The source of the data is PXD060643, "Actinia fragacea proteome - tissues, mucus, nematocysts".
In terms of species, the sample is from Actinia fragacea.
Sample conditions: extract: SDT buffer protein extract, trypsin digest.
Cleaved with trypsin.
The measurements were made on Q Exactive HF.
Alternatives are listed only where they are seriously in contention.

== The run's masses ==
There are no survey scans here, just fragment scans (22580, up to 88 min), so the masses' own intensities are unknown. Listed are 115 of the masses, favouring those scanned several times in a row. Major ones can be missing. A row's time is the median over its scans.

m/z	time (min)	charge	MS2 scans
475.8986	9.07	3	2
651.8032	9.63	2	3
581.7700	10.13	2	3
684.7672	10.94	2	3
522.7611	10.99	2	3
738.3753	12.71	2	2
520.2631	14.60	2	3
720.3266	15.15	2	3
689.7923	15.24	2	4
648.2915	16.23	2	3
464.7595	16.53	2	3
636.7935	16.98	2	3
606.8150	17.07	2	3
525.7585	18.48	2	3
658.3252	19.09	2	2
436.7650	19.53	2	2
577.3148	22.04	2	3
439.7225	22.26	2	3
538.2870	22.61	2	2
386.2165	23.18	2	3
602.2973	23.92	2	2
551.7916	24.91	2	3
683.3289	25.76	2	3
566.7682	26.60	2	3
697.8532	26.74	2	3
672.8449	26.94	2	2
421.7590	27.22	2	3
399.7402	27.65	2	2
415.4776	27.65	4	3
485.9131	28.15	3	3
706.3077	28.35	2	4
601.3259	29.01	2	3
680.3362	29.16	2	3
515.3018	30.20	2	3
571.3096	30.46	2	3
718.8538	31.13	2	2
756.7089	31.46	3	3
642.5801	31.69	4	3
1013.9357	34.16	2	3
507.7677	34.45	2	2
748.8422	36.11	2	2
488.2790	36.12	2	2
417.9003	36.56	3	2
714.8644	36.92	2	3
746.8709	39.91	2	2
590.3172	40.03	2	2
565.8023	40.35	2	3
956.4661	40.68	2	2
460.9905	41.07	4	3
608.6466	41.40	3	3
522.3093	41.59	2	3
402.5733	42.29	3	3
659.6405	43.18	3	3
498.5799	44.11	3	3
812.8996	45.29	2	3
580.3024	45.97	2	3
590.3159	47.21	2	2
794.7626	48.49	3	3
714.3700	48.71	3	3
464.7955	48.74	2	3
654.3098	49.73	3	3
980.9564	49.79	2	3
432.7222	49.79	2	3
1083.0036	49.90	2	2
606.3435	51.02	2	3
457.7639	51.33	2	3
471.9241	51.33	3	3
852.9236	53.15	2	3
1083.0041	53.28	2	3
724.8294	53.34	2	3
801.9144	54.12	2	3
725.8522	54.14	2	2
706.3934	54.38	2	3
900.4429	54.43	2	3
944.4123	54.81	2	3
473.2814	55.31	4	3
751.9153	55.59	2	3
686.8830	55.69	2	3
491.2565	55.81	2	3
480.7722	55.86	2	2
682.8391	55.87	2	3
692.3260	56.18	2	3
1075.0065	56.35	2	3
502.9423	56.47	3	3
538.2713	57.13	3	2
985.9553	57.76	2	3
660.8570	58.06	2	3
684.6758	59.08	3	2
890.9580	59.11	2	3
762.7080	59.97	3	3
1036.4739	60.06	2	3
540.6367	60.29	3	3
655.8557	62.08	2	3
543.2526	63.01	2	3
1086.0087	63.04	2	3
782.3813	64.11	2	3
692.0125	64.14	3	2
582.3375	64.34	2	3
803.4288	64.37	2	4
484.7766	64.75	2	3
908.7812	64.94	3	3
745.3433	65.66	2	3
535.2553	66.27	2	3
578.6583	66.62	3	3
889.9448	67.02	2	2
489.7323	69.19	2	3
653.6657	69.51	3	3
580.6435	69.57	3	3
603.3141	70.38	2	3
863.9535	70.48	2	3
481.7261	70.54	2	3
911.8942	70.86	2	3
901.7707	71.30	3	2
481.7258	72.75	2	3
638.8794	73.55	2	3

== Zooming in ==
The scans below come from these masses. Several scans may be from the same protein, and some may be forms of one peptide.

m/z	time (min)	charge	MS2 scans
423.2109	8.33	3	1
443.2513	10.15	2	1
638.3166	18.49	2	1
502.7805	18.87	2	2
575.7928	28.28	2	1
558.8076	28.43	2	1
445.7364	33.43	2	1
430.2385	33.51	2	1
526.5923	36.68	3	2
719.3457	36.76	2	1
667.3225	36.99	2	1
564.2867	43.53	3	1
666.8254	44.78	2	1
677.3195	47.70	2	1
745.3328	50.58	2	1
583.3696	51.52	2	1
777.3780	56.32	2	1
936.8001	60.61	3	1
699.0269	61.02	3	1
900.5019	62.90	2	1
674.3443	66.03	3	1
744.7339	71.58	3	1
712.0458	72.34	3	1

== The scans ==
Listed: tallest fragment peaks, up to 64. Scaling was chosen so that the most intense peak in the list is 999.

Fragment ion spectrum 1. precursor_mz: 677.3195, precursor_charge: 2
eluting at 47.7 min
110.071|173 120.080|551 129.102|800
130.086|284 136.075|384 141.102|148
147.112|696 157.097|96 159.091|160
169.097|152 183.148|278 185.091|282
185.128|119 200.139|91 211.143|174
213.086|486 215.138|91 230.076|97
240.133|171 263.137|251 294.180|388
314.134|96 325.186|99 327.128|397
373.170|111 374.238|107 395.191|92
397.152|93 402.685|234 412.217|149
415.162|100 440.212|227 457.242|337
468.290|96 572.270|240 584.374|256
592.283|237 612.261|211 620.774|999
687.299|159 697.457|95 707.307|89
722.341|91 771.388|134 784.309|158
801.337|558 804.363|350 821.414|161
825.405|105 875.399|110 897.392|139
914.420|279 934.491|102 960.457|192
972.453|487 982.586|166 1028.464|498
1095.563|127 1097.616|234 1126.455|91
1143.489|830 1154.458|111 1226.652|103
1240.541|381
Best match: LPDNLNDDYFK
Probability correct: 0.99
From: Large ribosomal subunit protein eL6 (LOC116291922, A0A6P8HF32, Actinia tenebrosa)
Fragment assignments: 120.080 -> immonium F, 129.102 -> y1-H2O, 130.086 -> y1-NH3, 136.075 -> immonium Y, 147.112 -> y1, 183.148 -> a2, 185.091 -> internal PD-CO, 211.143 -> b2, 213.086 -> internal PD, 230.076 -> internal DN, 294.180 -> y2, 327.128 -> internal PDN, 412.217 -> a4, 440.212 -> b4, 457.242 -> y3, 572.270 -> y4, 612.261 -> y10-NH3(2+), 620.774 -> y10(2+), 687.299 -> y5, 784.309 -> y6-NH3, 801.337 -> y6, 897.392 -> b8, 914.420 -> y7, 1028.464 -> y8, 1126.455 -> y9-NH3, 1143.489 -> y9, 1240.541 -> y10

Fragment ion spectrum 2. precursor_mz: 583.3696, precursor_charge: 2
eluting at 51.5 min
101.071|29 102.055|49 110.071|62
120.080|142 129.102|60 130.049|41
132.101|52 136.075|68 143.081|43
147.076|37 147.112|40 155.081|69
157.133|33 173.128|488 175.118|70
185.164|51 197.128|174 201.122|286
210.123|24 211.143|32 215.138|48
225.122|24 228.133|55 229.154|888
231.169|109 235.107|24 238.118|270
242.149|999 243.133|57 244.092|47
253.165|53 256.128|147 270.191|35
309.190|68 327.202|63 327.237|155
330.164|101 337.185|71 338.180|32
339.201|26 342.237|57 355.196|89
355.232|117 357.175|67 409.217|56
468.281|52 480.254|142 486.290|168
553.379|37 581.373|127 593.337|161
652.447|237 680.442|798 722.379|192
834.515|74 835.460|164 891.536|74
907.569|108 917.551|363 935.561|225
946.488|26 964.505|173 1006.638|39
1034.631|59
Best match: LRPTIVPGTVL
Probability correct: 0.99
From: Large ribosomal subunit protein eL6 (LOC116291922, A0A6P8HF32, Actinia tenebrosa)
Fragment assignments: 132.101 -> y1, 231.169 -> y2, 238.118 -> internal PGT-H2O, 253.165 -> b2-NH3, 256.128 -> internal PGT, 270.191 -> b2, 355.196 -> internal VPGT, 468.281 -> b9(2+), 486.290 -> y5, 553.379 -> a5, 581.373 -> b5, 652.447 -> a6, 680.442 -> b6, 834.515 -> b8, 907.569 -> a9, 917.551 -> b9-H2O, 935.561 -> b9, 1006.638 -> a10, 1034.631 -> b10

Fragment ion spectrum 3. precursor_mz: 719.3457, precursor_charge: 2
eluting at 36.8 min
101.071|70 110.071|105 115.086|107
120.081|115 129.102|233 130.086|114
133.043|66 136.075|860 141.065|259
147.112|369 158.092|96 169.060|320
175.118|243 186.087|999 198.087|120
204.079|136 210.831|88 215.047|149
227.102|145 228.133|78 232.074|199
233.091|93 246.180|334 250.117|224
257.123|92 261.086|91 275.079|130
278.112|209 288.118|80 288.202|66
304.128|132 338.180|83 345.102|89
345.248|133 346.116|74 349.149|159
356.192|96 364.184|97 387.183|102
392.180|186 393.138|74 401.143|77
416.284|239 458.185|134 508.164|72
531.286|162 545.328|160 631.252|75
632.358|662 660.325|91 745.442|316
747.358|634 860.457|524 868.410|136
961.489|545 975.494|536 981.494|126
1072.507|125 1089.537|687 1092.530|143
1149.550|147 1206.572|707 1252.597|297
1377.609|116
Best match: ANYNDDLSEAVVK
Probability correct: 0.99
From: Sperm-associated antigen 6 (LOC116290057, A0A6P8HJY2, Actinia tenebrosa)
Fragment assignments: 129.102 -> y1-H2O, 130.086 -> y1-NH3, 136.075 -> immonium Y, 147.112 -> y1, 158.092 -> a2, 169.060 -> b2-NH3, 186.087 -> b2, 246.180 -> y2, 250.117 -> internal NY-CO, 278.112 -> internal NY, 288.118 -> internal SEA, 345.102 -> internal NDD, 345.248 -> y3, 349.149 -> b3, 387.183 -> internal SEAV, 393.138 -> internal YND, 416.284 -> y4, 458.185 -> internal NDDL, 508.164 -> internal YNDD, 545.328 -> y5, 632.358 -> y6, 745.442 -> y7, 975.494 -> y9, 1072.507 -> y10-NH3, 1089.537 -> y10, 1252.597 -> y11

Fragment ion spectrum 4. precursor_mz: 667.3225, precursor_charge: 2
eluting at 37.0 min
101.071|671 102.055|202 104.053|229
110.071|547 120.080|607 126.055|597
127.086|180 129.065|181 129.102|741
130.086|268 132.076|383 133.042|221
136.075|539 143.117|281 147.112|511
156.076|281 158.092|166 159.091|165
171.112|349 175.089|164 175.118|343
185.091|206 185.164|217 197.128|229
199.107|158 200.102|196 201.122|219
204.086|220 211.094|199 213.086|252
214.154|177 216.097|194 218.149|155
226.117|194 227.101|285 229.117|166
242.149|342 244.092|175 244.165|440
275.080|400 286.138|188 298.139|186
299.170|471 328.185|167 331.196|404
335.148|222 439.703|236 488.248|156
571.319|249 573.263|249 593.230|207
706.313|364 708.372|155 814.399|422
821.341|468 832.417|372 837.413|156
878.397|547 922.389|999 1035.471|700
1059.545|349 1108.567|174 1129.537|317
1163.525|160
Best match: VAQLTDLEEC[+57.0215]R
Probability correct: 0.99
From: Protein LZIC-like (LOC116291430, A0A6P8HHN3, Actinia tenebrosa)
Fragment assignments: 101.071 -> immonium Q, 102.055 -> immonium E, 133.042 -> immonium C(cam), 143.117 -> a2, 158.092 -> y1-NH3, 171.112 -> b2, 175.118 -> y1, 299.170 -> b3, 335.148 -> y2, 573.263 -> y9-H2O(2+), 593.230 -> y4, 706.313 -> y5, 821.341 -> y6, 922.389 -> y7, 1035.471 -> y8, 1163.525 -> y9

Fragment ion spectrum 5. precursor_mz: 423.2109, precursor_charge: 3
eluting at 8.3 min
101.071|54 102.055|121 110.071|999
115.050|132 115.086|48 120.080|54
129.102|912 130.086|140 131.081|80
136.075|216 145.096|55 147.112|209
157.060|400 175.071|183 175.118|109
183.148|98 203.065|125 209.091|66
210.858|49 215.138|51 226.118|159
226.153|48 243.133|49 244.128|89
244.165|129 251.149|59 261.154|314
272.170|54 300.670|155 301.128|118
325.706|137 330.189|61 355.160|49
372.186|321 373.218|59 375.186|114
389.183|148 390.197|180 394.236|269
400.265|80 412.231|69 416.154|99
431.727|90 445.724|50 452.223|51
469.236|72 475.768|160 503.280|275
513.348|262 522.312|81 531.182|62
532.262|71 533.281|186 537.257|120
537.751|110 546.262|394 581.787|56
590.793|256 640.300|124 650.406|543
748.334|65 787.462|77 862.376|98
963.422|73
Best match: SDDYHHLRPK
Probability correct: 0.99
From: Uncharacterized methyltransferase-like C25B8.10 isoform X1 (LOC116290376, A0A6P8H9Y5, Actinia tenebrosa)
Fragment assignments: 110.071 -> immonium H, 129.102 -> y1-H2O, 130.086 -> y1-NH3, 136.075 -> immonium Y, 147.112 -> y1, 175.071 -> a2, 203.065 -> b2, 226.153 -> y2-H2O, 244.165 -> y2, 325.706 -> y5(2+), 394.236 -> y6(2+), 400.265 -> y3, 416.154 -> internal DYH, 475.768 -> y7(2+), 513.348 -> y4, 531.182 -> internal DDYH, 533.281 -> y8(2+), 581.787 -> y9-H2O(2+), 590.793 -> y9(2+), 650.406 -> y5, 787.462 -> y6

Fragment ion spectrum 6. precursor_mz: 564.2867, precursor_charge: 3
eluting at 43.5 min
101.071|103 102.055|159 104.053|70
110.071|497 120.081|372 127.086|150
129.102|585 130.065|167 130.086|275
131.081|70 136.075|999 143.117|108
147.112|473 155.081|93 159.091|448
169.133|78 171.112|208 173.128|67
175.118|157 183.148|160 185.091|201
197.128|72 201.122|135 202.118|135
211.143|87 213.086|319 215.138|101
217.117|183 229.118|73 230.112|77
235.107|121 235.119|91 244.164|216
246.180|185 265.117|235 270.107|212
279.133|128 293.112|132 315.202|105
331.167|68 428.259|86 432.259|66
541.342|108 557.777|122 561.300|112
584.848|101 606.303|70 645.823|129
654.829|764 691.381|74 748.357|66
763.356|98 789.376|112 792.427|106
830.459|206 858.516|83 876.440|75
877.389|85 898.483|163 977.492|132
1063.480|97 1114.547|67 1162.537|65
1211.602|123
Best match: IGPDPPHTLSDEWVK
Probability correct: 0.99
From: Cytochrome c oxidase subunit 4 isoform 1, mitochondrial-like (LOC116297861, A0A6P8I3G1, Actinia tenebrosa)
Fragment assignments: 102.055 -> immonium E, 110.071 -> immonium H, 129.102 -> y1-H2O, 130.086 -> y1-NH3, 143.117 -> a2, 147.112 -> y1, 159.091 -> immonium W, 171.112 -> b2, 246.180 -> y2, 270.107 -> internal GPD, 432.259 -> y3, 557.777 -> y9(2+), 561.300 -> y4, 606.303 -> y10(2+), 645.823 -> y11-H2O(2+), 654.829 -> y11(2+), 763.356 -> y6, 789.376 -> y14(2+), 876.440 -> y7, 977.492 -> y8, 1114.547 -> y9, 1211.602 -> y10

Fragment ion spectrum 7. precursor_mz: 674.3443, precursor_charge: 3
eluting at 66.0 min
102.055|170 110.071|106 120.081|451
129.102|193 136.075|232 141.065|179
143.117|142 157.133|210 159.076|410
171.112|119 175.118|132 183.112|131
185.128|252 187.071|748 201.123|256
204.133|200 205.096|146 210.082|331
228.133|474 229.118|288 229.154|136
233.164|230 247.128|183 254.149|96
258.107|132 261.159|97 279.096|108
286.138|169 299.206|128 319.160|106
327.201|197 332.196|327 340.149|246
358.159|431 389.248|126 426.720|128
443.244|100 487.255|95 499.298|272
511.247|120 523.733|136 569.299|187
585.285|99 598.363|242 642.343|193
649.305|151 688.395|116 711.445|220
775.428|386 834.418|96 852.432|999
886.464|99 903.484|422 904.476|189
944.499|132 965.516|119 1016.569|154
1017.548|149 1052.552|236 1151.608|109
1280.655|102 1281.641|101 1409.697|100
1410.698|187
Best match: GEVGAVVEEVSIPWHLDGK
Probability correct: 0.90
From: Uncharacterized protein LOC116298327 (LOC116298327, A0A6P8ICA5, Actinia tenebrosa)
Fragment assignments: 102.055 -> immonium E, 110.071 -> immonium H, 129.102 -> y1-H2O, 159.076 -> a2, 187.071 -> b2, 204.133 -> y2, 228.133 -> internal VGA, 286.138 -> b3, 319.160 -> y3, 327.201 -> internal VGAV, 340.149 -> internal VEE-H2O, 358.159 -> internal VEE, 426.720 -> y7(2+), 569.299 -> y5, 649.305 -> internal PWHLD, 834.418 -> y7-H2O, 852.432 -> y7, 965.516 -> y8, 1052.552 -> y9, 1151.608 -> y10, 1280.655 -> y11, 1409.697 -> y12

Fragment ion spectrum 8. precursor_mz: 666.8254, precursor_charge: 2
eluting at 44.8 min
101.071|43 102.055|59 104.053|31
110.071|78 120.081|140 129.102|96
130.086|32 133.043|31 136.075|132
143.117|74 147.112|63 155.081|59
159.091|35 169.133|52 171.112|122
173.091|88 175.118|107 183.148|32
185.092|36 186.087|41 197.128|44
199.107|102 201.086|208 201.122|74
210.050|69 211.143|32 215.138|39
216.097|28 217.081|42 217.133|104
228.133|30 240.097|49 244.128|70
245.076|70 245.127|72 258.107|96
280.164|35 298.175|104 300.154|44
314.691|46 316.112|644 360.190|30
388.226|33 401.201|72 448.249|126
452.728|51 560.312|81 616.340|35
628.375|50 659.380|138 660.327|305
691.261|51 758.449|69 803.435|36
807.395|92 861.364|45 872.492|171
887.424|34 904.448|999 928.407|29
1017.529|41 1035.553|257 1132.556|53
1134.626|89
Best match: AEDLPFPDSSVR
Probability correct: 0.99
From: Uncharacterized methyltransferase-like C25B8.10 isoform X1 (LOC116290376, A0A6P8H9Y5, Actinia tenebrosa)
Fragment assignments: 102.055 -> immonium E, 120.081 -> immonium F, 173.091 -> a2, 175.118 -> y1, 183.148 -> internal LP-CO, 201.086 -> b2, 211.143 -> internal LP, 217.081 -> internal ED-CO, 217.133 -> internal PF-CO, 245.076 -> internal ED, 245.127 -> internal PF, 316.112 -> b3, 448.249 -> y4, 452.728 -> y8(2+), 660.327 -> y6, 807.395 -> y7, 887.424 -> y8-NH3, 904.448 -> y8, 1017.529 -> y9, 1132.556 -> y10

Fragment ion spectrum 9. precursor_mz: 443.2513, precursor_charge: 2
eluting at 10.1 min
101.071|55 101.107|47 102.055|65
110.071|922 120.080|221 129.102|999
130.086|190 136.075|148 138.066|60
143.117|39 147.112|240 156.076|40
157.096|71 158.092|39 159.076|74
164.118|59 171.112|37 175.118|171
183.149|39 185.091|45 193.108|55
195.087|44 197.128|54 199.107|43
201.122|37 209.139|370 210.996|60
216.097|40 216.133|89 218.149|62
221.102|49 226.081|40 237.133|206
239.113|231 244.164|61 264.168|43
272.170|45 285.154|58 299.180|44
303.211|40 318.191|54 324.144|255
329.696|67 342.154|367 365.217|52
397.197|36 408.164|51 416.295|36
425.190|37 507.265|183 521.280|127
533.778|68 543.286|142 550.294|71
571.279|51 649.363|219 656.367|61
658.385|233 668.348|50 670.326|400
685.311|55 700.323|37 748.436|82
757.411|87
Best match: HVVGQFAK
Probability correct: 0.99
From: Sperm-associated antigen 6 (LOC116290057, A0A6P8HJY2, Actinia tenebrosa)
Fragment assignments: 101.071 -> immonium Q, 101.107 -> immonium K, 110.071 -> immonium H, 120.080 -> immonium F, 129.102 -> y1-H2O, 130.086 -> y1-NH3, 147.112 -> y1, 201.122 -> y2-NH3, 209.139 -> a2, 218.149 -> y2, 237.133 -> b2, 285.154 -> internal VGQ, 318.191 -> b3-H2O, 365.217 -> y3, 521.280 -> b5, 550.294 -> y5, 649.363 -> y6, 668.348 -> b6, 748.436 -> y7

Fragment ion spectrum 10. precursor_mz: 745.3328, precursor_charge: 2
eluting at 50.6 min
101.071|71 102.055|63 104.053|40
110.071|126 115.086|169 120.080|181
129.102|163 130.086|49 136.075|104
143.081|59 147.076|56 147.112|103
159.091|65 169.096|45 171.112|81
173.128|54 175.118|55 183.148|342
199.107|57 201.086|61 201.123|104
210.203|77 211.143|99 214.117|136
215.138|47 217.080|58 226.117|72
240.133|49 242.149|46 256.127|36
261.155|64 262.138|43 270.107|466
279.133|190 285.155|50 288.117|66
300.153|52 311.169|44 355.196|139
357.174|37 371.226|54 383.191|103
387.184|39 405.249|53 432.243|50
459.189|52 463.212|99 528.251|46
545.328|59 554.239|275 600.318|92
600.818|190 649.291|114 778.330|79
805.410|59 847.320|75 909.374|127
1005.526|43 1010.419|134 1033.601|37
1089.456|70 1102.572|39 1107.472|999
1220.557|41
Best match: none found

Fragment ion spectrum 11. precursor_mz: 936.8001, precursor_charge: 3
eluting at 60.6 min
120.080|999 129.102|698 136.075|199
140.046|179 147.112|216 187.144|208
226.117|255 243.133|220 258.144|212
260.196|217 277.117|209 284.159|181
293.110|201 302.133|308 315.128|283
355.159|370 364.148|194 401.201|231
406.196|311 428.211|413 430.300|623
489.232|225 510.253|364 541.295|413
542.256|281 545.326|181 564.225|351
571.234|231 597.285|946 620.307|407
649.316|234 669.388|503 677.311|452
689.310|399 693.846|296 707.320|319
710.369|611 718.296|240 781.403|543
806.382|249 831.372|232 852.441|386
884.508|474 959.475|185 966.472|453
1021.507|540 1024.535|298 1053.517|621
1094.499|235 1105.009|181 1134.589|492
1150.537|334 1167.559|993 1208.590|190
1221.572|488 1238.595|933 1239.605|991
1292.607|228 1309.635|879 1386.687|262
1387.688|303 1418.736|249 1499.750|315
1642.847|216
Best match: LGEQLKPQESEFLAANSNAALSSFEK
Probability correct: 0.90
From: Protein LZIC-like (LOC116291430, A0A6P8HHN3, Actinia tenebrosa)
Fragment assignments: 120.080 -> immonium F, 129.102 -> y1-H2O, 147.112 -> y1, 226.117 -> internal PQ, 258.144 -> y2-H2O, 277.117 -> internal EF, 315.128 -> internal GEQ, 355.159 -> internal PQE, 364.148 -> internal SEF, 406.196 -> y3-NH3, 428.211 -> b4, 510.253 -> y4, 541.295 -> b5, 571.234 -> internal PQESE, 597.285 -> y5, 620.307 -> b11(2+), 669.388 -> b6, 693.846 -> b12(2+), 710.369 -> y6, 718.296 -> internal PQESEF, 781.403 -> y7, 852.441 -> y8, 1053.517 -> y10, 1150.537 -> y11-NH3, 1167.559 -> y11, 1221.572 -> y12-NH3, 1238.595 -> y12, 1239.605 -> b11, 1292.607 -> y13-NH3, 1309.635 -> y13, 1386.687 -> b12, 1387.688 -> b12+i

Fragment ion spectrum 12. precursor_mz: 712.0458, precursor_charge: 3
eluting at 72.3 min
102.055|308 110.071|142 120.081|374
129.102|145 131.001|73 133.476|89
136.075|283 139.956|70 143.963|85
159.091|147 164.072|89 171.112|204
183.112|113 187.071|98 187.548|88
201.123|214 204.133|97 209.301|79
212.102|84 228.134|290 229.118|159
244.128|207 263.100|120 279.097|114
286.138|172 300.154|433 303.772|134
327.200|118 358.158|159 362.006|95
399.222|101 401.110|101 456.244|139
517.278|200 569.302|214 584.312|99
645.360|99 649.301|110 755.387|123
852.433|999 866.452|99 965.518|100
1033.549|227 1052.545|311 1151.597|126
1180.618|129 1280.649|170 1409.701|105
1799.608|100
Against scan 7, this peptide measures about 113.10 Da heavier. Shared peaks include scan 7's y2, y5, y7, y8, y9, y11 and y12.
Best match: LGEVGAVVEEVSIPWHLDGK
Probability correct: 0.99
From: Uncharacterized protein LOC116298327 (LOC116298327, A0A6P8ICA5, Actinia tenebrosa)
Fragment assignments: 102.055 -> immonium E, 110.071 -> immonium H, 129.102 -> y1-H2O, 159.091 -> immonium W, 171.112 -> b2, 183.112 -> internal SI-H2O, 187.071 -> internal GE, 201.123 -> internal SI, 204.133 -> y2, 228.134 -> internal VGA, 229.118 -> internal EV, 286.138 -> internal GEV, 300.154 -> b3, 327.200 -> internal VGAV, 358.158 -> internal VEE, 399.222 -> b4, 456.244 -> b5, 569.302 -> y5, 755.387 -> y6, 852.433 -> y7, 965.518 -> y8, 1052.545 -> y9, 1151.597 -> b12-H2O, 1280.649 -> y11, 1409.701 -> y12

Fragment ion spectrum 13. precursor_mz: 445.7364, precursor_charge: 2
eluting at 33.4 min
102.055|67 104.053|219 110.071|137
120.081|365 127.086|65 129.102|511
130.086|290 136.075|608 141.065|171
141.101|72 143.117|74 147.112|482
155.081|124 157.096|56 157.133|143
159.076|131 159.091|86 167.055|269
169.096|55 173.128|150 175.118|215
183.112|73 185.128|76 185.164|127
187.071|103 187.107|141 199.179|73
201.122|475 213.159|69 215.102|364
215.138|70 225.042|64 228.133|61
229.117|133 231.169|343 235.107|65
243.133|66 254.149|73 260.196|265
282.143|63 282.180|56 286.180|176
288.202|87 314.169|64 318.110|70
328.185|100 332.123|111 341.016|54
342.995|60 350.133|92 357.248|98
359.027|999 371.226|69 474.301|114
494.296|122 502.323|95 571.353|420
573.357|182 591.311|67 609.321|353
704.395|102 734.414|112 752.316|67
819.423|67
Best match: ADMAIELK
Probability correct: 0.99
From: Dehydrogenase/reductase SDR family member 1-like (LOC116306536, A0A6P8IZ65, Actinia tenebrosa)
Fragment assignments: 102.055 -> immonium E, 104.053 -> immonium M, 129.102 -> y1-H2O, 130.086 -> y1-NH3, 147.112 -> y1, 159.076 -> a2, 187.071 -> b2, 260.196 -> y2, 318.110 -> b3, 371.226 -> y3-H2O, 502.323 -> y4, 573.357 -> y5, 704.395 -> y6, 819.423 -> y7

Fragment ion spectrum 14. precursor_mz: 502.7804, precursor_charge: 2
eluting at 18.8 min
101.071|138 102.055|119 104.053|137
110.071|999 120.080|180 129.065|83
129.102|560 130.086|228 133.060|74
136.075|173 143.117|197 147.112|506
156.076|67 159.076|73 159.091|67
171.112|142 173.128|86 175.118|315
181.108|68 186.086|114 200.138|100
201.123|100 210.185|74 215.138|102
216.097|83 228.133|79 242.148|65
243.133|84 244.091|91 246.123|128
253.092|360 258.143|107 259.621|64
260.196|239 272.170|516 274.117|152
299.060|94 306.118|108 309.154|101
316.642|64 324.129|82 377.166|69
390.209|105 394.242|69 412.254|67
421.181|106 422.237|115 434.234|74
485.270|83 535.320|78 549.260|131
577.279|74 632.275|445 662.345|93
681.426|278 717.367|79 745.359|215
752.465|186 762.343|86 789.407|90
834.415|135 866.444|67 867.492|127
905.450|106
Best match: HDAPPNILK
Probability correct: 0.99
From: Sperm-associated antigen 6 (LOC116290057, A0A6P8HJY2, Actinia tenebrosa)
Fragment assignments: 110.071 -> immonium H, 129.102 -> y1-H2O, 130.086 -> y1-NH3, 147.112 -> y1, 200.138 -> internal NI-CO, 228.133 -> internal NI, 253.092 -> b2, 259.621 -> b5(2+), 260.196 -> y2, 306.118 -> b3-H2O, 309.154 -> internal PPN, 316.642 -> b6(2+), 324.129 -> b3, 421.181 -> b4, 422.237 -> internal PPNI, 535.320 -> internal PPNIL, 632.275 -> b6, 681.426 -> y6, 717.367 -> a7, 745.359 -> b7, 752.465 -> y7, 867.492 -> y8

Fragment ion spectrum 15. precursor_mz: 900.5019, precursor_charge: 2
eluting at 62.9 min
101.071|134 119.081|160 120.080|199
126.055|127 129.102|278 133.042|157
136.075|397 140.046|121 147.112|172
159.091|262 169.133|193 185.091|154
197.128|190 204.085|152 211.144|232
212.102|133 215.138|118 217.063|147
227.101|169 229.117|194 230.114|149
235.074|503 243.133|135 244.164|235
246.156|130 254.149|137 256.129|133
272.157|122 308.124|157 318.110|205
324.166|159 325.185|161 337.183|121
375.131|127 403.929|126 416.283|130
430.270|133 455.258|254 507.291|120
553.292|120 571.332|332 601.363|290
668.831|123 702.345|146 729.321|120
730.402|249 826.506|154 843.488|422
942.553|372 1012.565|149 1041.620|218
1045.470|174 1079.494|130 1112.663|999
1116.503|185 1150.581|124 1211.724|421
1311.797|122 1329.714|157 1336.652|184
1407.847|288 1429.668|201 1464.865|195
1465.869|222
Best match: M[+15.9949]STGPVVAVVLEGQGVIK
Probability correct: 0.99
From: Nucleoside diphosphate kinase (LOC116296968, A0A6P8I8H1, Actinia tenebrosa)
Fragment assignments: 101.071 -> immonium Q, 129.102 -> y1-H2O, 147.112 -> y1, 217.063 -> b2-H2O, 235.074 -> b2, 254.149 -> internal GPV, 256.129 -> internal TGP, 308.124 -> a3, 318.110 -> b3-H2O, 375.131 -> b4-H2O, 416.283 -> y4, 601.363 -> y6, 730.402 -> y7, 843.488 -> y8, 942.553 -> y9, 1041.620 -> y10, 1112.663 -> y11, 1211.724 -> y12, 1407.847 -> y14, 1464.865 -> y15, 1465.869 -> y15+i

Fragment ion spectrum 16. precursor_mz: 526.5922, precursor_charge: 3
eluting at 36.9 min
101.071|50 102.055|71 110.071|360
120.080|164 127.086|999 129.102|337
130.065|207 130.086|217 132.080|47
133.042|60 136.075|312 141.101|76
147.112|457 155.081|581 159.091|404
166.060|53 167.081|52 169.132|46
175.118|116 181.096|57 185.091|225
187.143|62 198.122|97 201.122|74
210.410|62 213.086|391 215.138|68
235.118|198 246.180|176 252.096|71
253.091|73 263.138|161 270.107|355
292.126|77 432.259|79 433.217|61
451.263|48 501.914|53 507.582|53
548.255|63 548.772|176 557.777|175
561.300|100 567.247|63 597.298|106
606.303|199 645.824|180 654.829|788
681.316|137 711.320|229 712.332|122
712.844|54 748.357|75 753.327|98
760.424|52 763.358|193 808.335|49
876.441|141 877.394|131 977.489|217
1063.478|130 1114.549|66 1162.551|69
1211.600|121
Relative to scan 6, the neutral mass is about 113.08 Da lighter. The peaks in common include that scan's y6, y7, y8, y9, y9(2+), y10, y10(2+) and y11(2+).
Best match: GPDPPHTLSDEWVK
Probability correct: 0.99
From: Cytochrome c oxidase subunit 4 isoform 1, mitochondrial-like (LOC116297861, A0A6P8I3G1, Actinia tenebrosa)
Fragment assignments: 102.055 -> immonium E, 110.071 -> immonium H, 127.086 -> a2, 129.102 -> y1-H2O, 130.086 -> y1-NH3, 147.112 -> y1, 155.081 -> b2, 159.091 -> immonium W, 185.091 -> internal PD-CO, 187.143 -> internal TL-CO, 201.122 -> internal LS, 213.086 -> internal PD, 215.138 -> internal TL, 235.118 -> internal PH, 246.180 -> y2, 252.096 -> b3-H2O, 270.107 -> b3, 432.259 -> y3, 433.217 -> internal PPHT, 507.582 -> y13(3+), 548.772 -> y9-H2O(2+), 557.777 -> y9(2+), 561.300 -> y4, 597.298 -> y10-H2O(2+), 606.303 -> y10(2+), 645.824 -> y11-H2O(2+), 654.829 -> y11(2+), 763.358 -> y6, 876.441 -> y7, 977.489 -> y8, 1114.549 -> y9, 1211.600 -> y10

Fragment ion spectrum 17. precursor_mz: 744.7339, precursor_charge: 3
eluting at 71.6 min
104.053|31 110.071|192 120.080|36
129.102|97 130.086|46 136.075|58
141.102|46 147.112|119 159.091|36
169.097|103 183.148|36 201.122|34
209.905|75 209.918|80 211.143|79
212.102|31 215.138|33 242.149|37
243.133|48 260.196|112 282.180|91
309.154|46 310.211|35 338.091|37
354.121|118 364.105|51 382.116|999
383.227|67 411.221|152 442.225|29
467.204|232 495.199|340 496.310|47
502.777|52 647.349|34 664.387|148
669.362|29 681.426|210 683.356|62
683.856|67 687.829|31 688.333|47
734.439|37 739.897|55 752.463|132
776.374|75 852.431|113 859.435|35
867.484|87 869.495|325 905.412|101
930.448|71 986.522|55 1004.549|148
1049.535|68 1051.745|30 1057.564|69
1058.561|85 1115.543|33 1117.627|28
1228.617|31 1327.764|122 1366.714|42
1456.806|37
Compared with scan 14, this peptide measures about 1227.63 Da heavier. Shared peaks include that scan's y1, y2, y6, y7 and y8. Shifted by that mass, divided by the ion's charge: scan 14's b6(2+) to 930.448 (b17(2+) here).
Best match: C[+39.9949]THLPALEPLLHDAPPNILK
Probability correct: 0.70
Other possibilities: other (0.30)
From: Sperm-associated antigen 6 (LOC116290057, A0A6P8HJY2, Actinia tenebrosa), if the peptide is right
Fragment assignments: 110.071 -> immonium H, 129.102 -> y1-H2O, 130.086 -> y1-NH3, 141.102 -> internal PA-CO, 147.112 -> y1, 169.097 -> internal PA, 183.148 -> internal LP-CO, 211.143 -> internal LP, 212.102 -> internal PN, 215.138 -> internal LE-CO, 243.133 -> internal LE, 260.196 -> y2, 282.180 -> internal LPA, 309.154 -> internal PPN, 354.121 -> a3, 364.105 -> b3-H2O, 382.116 -> b3, 411.221 -> internal PALE, 467.204 -> a4, 495.199 -> b4, 502.777 -> y9(2+), 647.349 -> internal PLLHDA, 664.387 -> y12(2+), 681.426 -> y6, 752.463 -> y7, 776.374 -> b7, 867.484 -> y8, 869.495 -> y16(2+), 905.412 -> b8, 930.448 -> b17(2+), 1004.549 -> y9, 1115.543 -> b10, 1117.627 -> y10, 1327.764 -> y12, 1456.806 -> y13

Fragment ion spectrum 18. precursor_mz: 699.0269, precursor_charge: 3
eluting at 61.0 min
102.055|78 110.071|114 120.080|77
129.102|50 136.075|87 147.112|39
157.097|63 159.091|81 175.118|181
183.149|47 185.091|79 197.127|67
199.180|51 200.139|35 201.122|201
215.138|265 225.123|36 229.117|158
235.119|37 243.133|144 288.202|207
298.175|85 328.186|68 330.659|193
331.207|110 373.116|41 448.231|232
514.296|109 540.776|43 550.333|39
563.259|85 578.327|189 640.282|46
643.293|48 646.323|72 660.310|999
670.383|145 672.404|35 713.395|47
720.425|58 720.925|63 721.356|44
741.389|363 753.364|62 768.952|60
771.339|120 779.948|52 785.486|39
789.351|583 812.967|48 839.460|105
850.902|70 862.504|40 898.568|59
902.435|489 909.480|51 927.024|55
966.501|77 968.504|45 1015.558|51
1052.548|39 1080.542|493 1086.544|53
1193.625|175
Best match: DLVLHYPAGNIIEPDC[+57.0215]IR
Probability correct: 0.99
From: DnaJ homolog subfamily A member 2-like (LOC116301870, A0A6P8IJI2, Actinia tenebrosa)
Fragment assignments: 102.055 -> immonium E, 110.071 -> immonium H, 136.075 -> immonium Y, 175.118 -> y1, 201.122 -> a2, 215.138 -> internal IE-CO, 225.123 -> internal IE-H2O, 229.117 -> b2, 243.133 -> internal IE, 288.202 -> y2, 328.186 -> b3, 330.659 -> y5(2+), 373.116 -> internal PDC[+57.0215], 448.231 -> y3, 540.776 -> b10(2+), 550.333 -> a5, 563.259 -> y4, 578.327 -> b5, 660.310 -> y5, 713.395 -> a6, 741.389 -> b6, 771.339 -> y6-H2O, 789.351 -> y6, 902.435 -> y7, 909.480 -> b8, 966.501 -> b9, 1052.548 -> a10, 1080.542 -> b10, 1193.625 -> b11

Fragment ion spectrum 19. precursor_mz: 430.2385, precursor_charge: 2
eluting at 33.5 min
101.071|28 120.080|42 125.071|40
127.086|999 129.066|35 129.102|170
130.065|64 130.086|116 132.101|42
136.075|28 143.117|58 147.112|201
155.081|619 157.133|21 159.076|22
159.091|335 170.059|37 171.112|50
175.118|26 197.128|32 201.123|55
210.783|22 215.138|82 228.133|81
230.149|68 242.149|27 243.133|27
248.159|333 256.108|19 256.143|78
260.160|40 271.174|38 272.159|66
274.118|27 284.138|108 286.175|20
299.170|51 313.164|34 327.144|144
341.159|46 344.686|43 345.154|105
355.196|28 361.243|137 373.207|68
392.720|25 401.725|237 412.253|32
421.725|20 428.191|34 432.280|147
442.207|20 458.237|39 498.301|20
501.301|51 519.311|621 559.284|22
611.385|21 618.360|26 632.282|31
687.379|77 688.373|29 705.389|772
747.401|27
Best match: GPWSALTK
Probability correct: 0.99
From: Cytochrome c oxidase subunit 4 isoform 1, mitochondrial-like (LOC116297861, A0A6P8I3G1, Actinia tenebrosa)
Fragment assignments: 127.086 -> a2, 129.102 -> y1-H2O, 130.086 -> y1-NH3, 147.112 -> y1, 155.081 -> b2, 159.076 -> internal SA, 159.091 -> immonium W, 197.128 -> internal LT-H2O, 215.138 -> internal LT, 230.149 -> y2-H2O, 248.159 -> y2, 256.108 -> internal WS-H2O, 256.143 -> internal PW-CO, 260.160 -> y5(2+), 272.159 -> internal SAL, 274.118 -> internal WS, 284.138 -> internal PW, 286.175 -> internal ALT, 313.164 -> a3, 327.144 -> internal WSA-H2O, 341.159 -> b3, 344.686 -> y6-NH3(2+), 345.154 -> internal WSA, 361.243 -> y3, 373.207 -> internal SALT, 392.720 -> y7-H2O(2+), 401.725 -> y7(2+), 421.725 -> prec-NH3(2+), 428.191 -> b4, 432.280 -> y4, 442.207 -> internal PWSA, 458.237 -> internal WSAL, 501.301 -> y5-H2O, 519.311 -> y5, 687.379 -> y6-H2O, 705.389 -> y6

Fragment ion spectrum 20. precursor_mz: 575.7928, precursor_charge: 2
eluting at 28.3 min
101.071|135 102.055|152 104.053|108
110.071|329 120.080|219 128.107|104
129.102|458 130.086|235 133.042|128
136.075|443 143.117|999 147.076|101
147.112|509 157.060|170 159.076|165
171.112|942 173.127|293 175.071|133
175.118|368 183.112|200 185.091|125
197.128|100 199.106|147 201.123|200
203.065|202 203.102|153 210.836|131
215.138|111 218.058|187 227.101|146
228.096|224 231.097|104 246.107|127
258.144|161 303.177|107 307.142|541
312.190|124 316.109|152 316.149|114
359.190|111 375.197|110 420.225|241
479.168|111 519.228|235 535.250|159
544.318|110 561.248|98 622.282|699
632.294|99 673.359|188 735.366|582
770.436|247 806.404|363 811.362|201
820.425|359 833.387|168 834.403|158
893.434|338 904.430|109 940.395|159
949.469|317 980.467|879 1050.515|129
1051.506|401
Best match: VASSALSDIC[+57.0215]K
Probability correct: 0.99
From: Sperm-associated antigen 6 (LOC116290057, A0A6P8HJY2, Actinia tenebrosa)
Fragment assignments: 129.102 -> y1-H2O, 130.086 -> y1-NH3, 133.042 -> immonium C(cam), 143.117 -> a2, 147.076 -> internal SS-CO, 147.112 -> y1, 157.060 -> internal SS-H2O, 159.076 -> internal AS, 171.112 -> b2, 173.127 -> internal LS-CO, 175.071 -> internal SS, 183.112 -> internal LS-H2O, 201.123 -> internal LS, 203.065 -> internal SD, 228.096 -> internal ASS-H2O, 246.107 -> internal ASS, 258.144 -> b3, 307.142 -> y2, 316.149 -> internal LSD, 359.190 -> internal SSAL, 420.225 -> y3, 535.250 -> y4, 622.282 -> y5, 735.366 -> y6, 806.404 -> y7, 893.434 -> y8, 980.467 -> y9, 1051.506 -> y10

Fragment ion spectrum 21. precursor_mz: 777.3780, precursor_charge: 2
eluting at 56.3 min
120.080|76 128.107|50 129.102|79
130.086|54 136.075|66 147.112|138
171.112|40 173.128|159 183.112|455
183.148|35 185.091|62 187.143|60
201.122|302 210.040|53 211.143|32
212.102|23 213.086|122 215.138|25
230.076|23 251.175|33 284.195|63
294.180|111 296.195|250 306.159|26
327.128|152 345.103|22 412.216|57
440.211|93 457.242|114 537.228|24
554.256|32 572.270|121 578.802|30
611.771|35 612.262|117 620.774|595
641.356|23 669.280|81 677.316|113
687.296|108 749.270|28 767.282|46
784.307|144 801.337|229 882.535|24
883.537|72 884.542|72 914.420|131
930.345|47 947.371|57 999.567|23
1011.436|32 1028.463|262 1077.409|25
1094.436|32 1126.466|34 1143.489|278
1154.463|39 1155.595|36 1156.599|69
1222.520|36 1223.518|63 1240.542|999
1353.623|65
Against scan 1, this peptide measures about 200.12 Da heavier. The peaks in common include scan 1's y4, y5, y6, y7, y8, y9, y10 and y10(2+).
Best match: VTLPDNLNDDYFK
Probability correct: 0.99
From: Large ribosomal subunit protein eL6 (LOC116291922, A0A6P8HF32, Actinia tenebrosa)
Fragment assignments: 120.080 -> immonium F, 129.102 -> y1-H2O, 130.086 -> y1-NH3, 136.075 -> immonium Y, 147.112 -> y1, 173.128 -> a2, 183.112 -> b2-H2O, 183.148 -> internal LP-CO, 185.091 -> internal PD-CO, 187.143 -> internal TL-CO, 201.122 -> b2, 211.143 -> internal LP, 213.086 -> internal PD, 215.138 -> internal TL, 230.076 -> internal DN, 294.180 -> y2, 296.195 -> b3-H2O, 327.128 -> internal PDN, 345.103 -> internal NDD, 440.211 -> y3-NH3, 457.242 -> y3, 554.256 -> y4-H2O, 572.270 -> y4, 611.771 -> y10-H2O(2+), 612.262 -> y10-NH3(2+), 620.774 -> y10(2+), 669.280 -> y5-H2O, 677.316 -> y11(2+), 687.296 -> y5, 784.307 -> y6-NH3, 801.337 -> y6, 914.420 -> y7, 1011.436 -> y8-NH3, 1028.463 -> y8, 1126.466 -> y9-NH3, 1143.489 -> y9, 1222.520 -> y10-H2O, 1223.518 -> y10-NH3, 1240.542 -> y10, 1353.623 -> y11

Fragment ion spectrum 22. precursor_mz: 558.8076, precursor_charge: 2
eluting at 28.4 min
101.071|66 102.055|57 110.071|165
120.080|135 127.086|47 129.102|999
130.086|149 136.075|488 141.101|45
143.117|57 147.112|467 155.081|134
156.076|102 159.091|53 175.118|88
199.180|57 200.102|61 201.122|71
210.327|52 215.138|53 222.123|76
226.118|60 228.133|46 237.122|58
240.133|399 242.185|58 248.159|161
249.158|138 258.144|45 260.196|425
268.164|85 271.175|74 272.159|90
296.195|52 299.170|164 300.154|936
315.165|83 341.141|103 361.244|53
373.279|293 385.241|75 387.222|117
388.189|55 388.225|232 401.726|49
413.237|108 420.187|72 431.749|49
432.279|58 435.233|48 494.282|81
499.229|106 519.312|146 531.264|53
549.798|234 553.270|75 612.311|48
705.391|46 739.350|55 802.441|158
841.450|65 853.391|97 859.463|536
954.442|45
Against scan 19, the neutral mass is about 257.14 Da heavier. The peaks in common include scan 19's y1, y2, y3, y4, y5, y6 and y7(2+).
Best match: EKGPWSALTK
Probability correct: 0.99
From: Cytochrome c oxidase subunit 4 isoform 1, mitochondrial-like (LOC116297861, A0A6P8I3G1, Actinia tenebrosa)
Fragment assignments: 102.055 -> a1, 129.102 -> y1-H2O, 130.086 -> y1-NH3, 147.112 -> y1, 159.091 -> immonium W, 240.133 -> b2-H2O, 248.159 -> y2, 258.144 -> b2, 272.159 -> internal SAL, 315.165 -> b3, 361.244 -> y3, 401.726 -> y7(2+), 432.279 -> y4, 494.282 -> y9(2+), 519.312 -> y5, 549.798 -> prec-H2O(2+), 705.391 -> y6, 802.441 -> y7, 841.450 -> y8-H2O, 859.463 -> y8

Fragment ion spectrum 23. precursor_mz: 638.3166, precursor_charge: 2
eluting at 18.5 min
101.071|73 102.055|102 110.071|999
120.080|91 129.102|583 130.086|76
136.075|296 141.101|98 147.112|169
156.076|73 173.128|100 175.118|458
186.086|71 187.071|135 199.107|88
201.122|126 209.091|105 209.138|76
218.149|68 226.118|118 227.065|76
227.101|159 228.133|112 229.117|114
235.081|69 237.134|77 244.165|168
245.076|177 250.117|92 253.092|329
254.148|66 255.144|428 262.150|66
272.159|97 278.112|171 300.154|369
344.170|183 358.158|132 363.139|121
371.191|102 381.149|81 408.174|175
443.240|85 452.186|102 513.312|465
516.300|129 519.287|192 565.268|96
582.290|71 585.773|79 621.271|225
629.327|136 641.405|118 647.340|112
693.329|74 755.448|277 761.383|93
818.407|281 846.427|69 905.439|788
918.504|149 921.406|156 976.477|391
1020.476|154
Best match: ADLASGNQGSLSR
Probability correct: 0.99
From: Translin-associated factor X-interacting protein 1-like (LOC116297821, A0A6P8I067, Actinia tenebrosa)
Fragment assignments: 101.071 -> immonium Q, 175.118 -> y1, 187.071 -> b2, 262.150 -> y2, 272.159 -> a3, 300.154 -> b3, 371.191 -> b4, 519.287 -> y5, 647.340 -> y6, 761.383 -> y7, 818.407 -> y8, 905.439 -> y9, 976.477 -> y10

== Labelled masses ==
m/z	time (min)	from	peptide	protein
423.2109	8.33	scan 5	SDDYHHLRPK	Uncharacterized methyltransferase-like C25B8.10 isoform X1 (A0A6P8H9Y5)
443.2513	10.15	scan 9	HVVGQFAK	Sperm-associated antigen 6 (A0A6P8HJY2)
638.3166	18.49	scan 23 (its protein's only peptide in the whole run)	ADLASGNQGSLSR	Translin-associated factor X-interacting protein 1-like (A0A6P8I067) (rests on one peptide)
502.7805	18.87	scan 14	HDAPPNILK	Sperm-associated antigen 6 (A0A6P8HJY2)
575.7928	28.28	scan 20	VASSALSDIC[+57.0215]K	Sperm-associated antigen 6 (A0A6P8HJY2)
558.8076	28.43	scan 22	EKGPWSALTK	Cytochrome c oxidase subunit 4 isoform 1, mitochondrial-like (A0A6P8I3G1)
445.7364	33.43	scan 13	ADMAIELK	Dehydrogenase/reductase SDR family member 1-like (A0A6P8IZ65)
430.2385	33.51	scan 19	GPWSALTK	Cytochrome c oxidase subunit 4 isoform 1, mitochondrial-like (A0A6P8I3G1)
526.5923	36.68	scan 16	GPDPPHTLSDEWVK	Cytochrome c oxidase subunit 4 isoform 1, mitochondrial-like (A0A6P8I3G1)
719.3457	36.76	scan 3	ANYNDDLSEAVVK	Sperm-associated antigen 6 (A0A6P8HJY2)
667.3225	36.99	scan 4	VAQLTDLEEC[+57.0215]R	Protein LZIC-like (A0A6P8HHN3)
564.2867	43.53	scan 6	IGPDPPHTLSDEWVK	Cytochrome c oxidase subunit 4 isoform 1, mitochondrial-like (A0A6P8I3G1)
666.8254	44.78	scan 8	AEDLPFPDSSVR	Uncharacterized methyltransferase-like C25B8.10 isoform X1 (A0A6P8H9Y5)
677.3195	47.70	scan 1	LPDNLNDDYFK	Large ribosomal subunit protein eL6 (A0A6P8HF32)
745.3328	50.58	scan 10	unknown	-
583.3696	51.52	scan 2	LRPTIVPGTVL	Large ribosomal subunit protein eL6 (A0A6P8HF32)
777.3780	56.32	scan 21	VTLPDNLNDDYFK	Large ribosomal subunit protein eL6 (A0A6P8HF32)
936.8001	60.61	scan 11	LGEQLKPQESEFLAANSNAALSSFEK	Protein LZIC-like (A0A6P8HHN3)
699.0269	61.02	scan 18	DLVLHYPAGNIIEPDC[+57.0215]IR	DnaJ homolog subfamily A member 2-like (A0A6P8IJI2)
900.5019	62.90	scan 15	M[+15.9949]STGPVVAVVLEGQGVIK	Nucleoside diphosphate kinase (A0A6P8I8H1)
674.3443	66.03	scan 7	GEVGAVVEEVSIPWHLDGK	Uncharacterized protein LOC116298327 (A0A6P8ICA5)
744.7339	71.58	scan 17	C[+39.9949]THLPALEPLLHDAPPNILK (uncertain)	Sperm-associated antigen 6 (A0A6P8HJY2), if the peptide is right
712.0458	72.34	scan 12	LGEVGAVVEEVSIPWHLDGK	Uncharacterized protein LOC116298327 (A0A6P8ICA5)

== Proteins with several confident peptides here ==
- Scans 1, 2 and 21: 3 peptides of Large ribosomal subunit protein eL6 (LOC116291922, A0A6P8HF32, Actinia tenebrosa). These scans cover residues 93-103 and 159-171 of its 239 residues.
- Scans 3, 9, 14 and 20: 4 peptides of Sperm-associated antigen 6 (LOC116290057, A0A6P8HJY2, Actinia tenebrosa). These scans cover residues 69-81, 186-196 and 422-438 of its 508 residues. Scan 17 may belong here too.
- Scans 4 and 11: 2 peptides of Protein LZIC-like (LOC116291430, A0A6P8HHN3, Actinia tenebrosa). These scans cover residues 24-34 and 141-166 of its 190 residues.
- Scans 5 and 8: 2 peptides of Uncharacterized methyltransferase-like C25B8.10 isoform X1 (LOC116290376, A0A6P8H9Y5, Actinia tenebrosa). These scans cover residues 34-43 and 130-141 of its 299 residues.
- Scans 6, 16, 19 and 22: 4 peptides of Cytochrome c oxidase subunit 4 isoform 1, mitochondrial-like (LOC116297861, A0A6P8I3G1, Actinia tenebrosa). These scans cover residues 45-54 and 104-118 of its 139 residues.
- Scans 7 and 12: 2 peptides of Uncharacterized protein LOC116298327 (LOC116298327, A0A6P8ICA5, Actinia tenebrosa). These scans cover residues 322-341 of its 520 residues.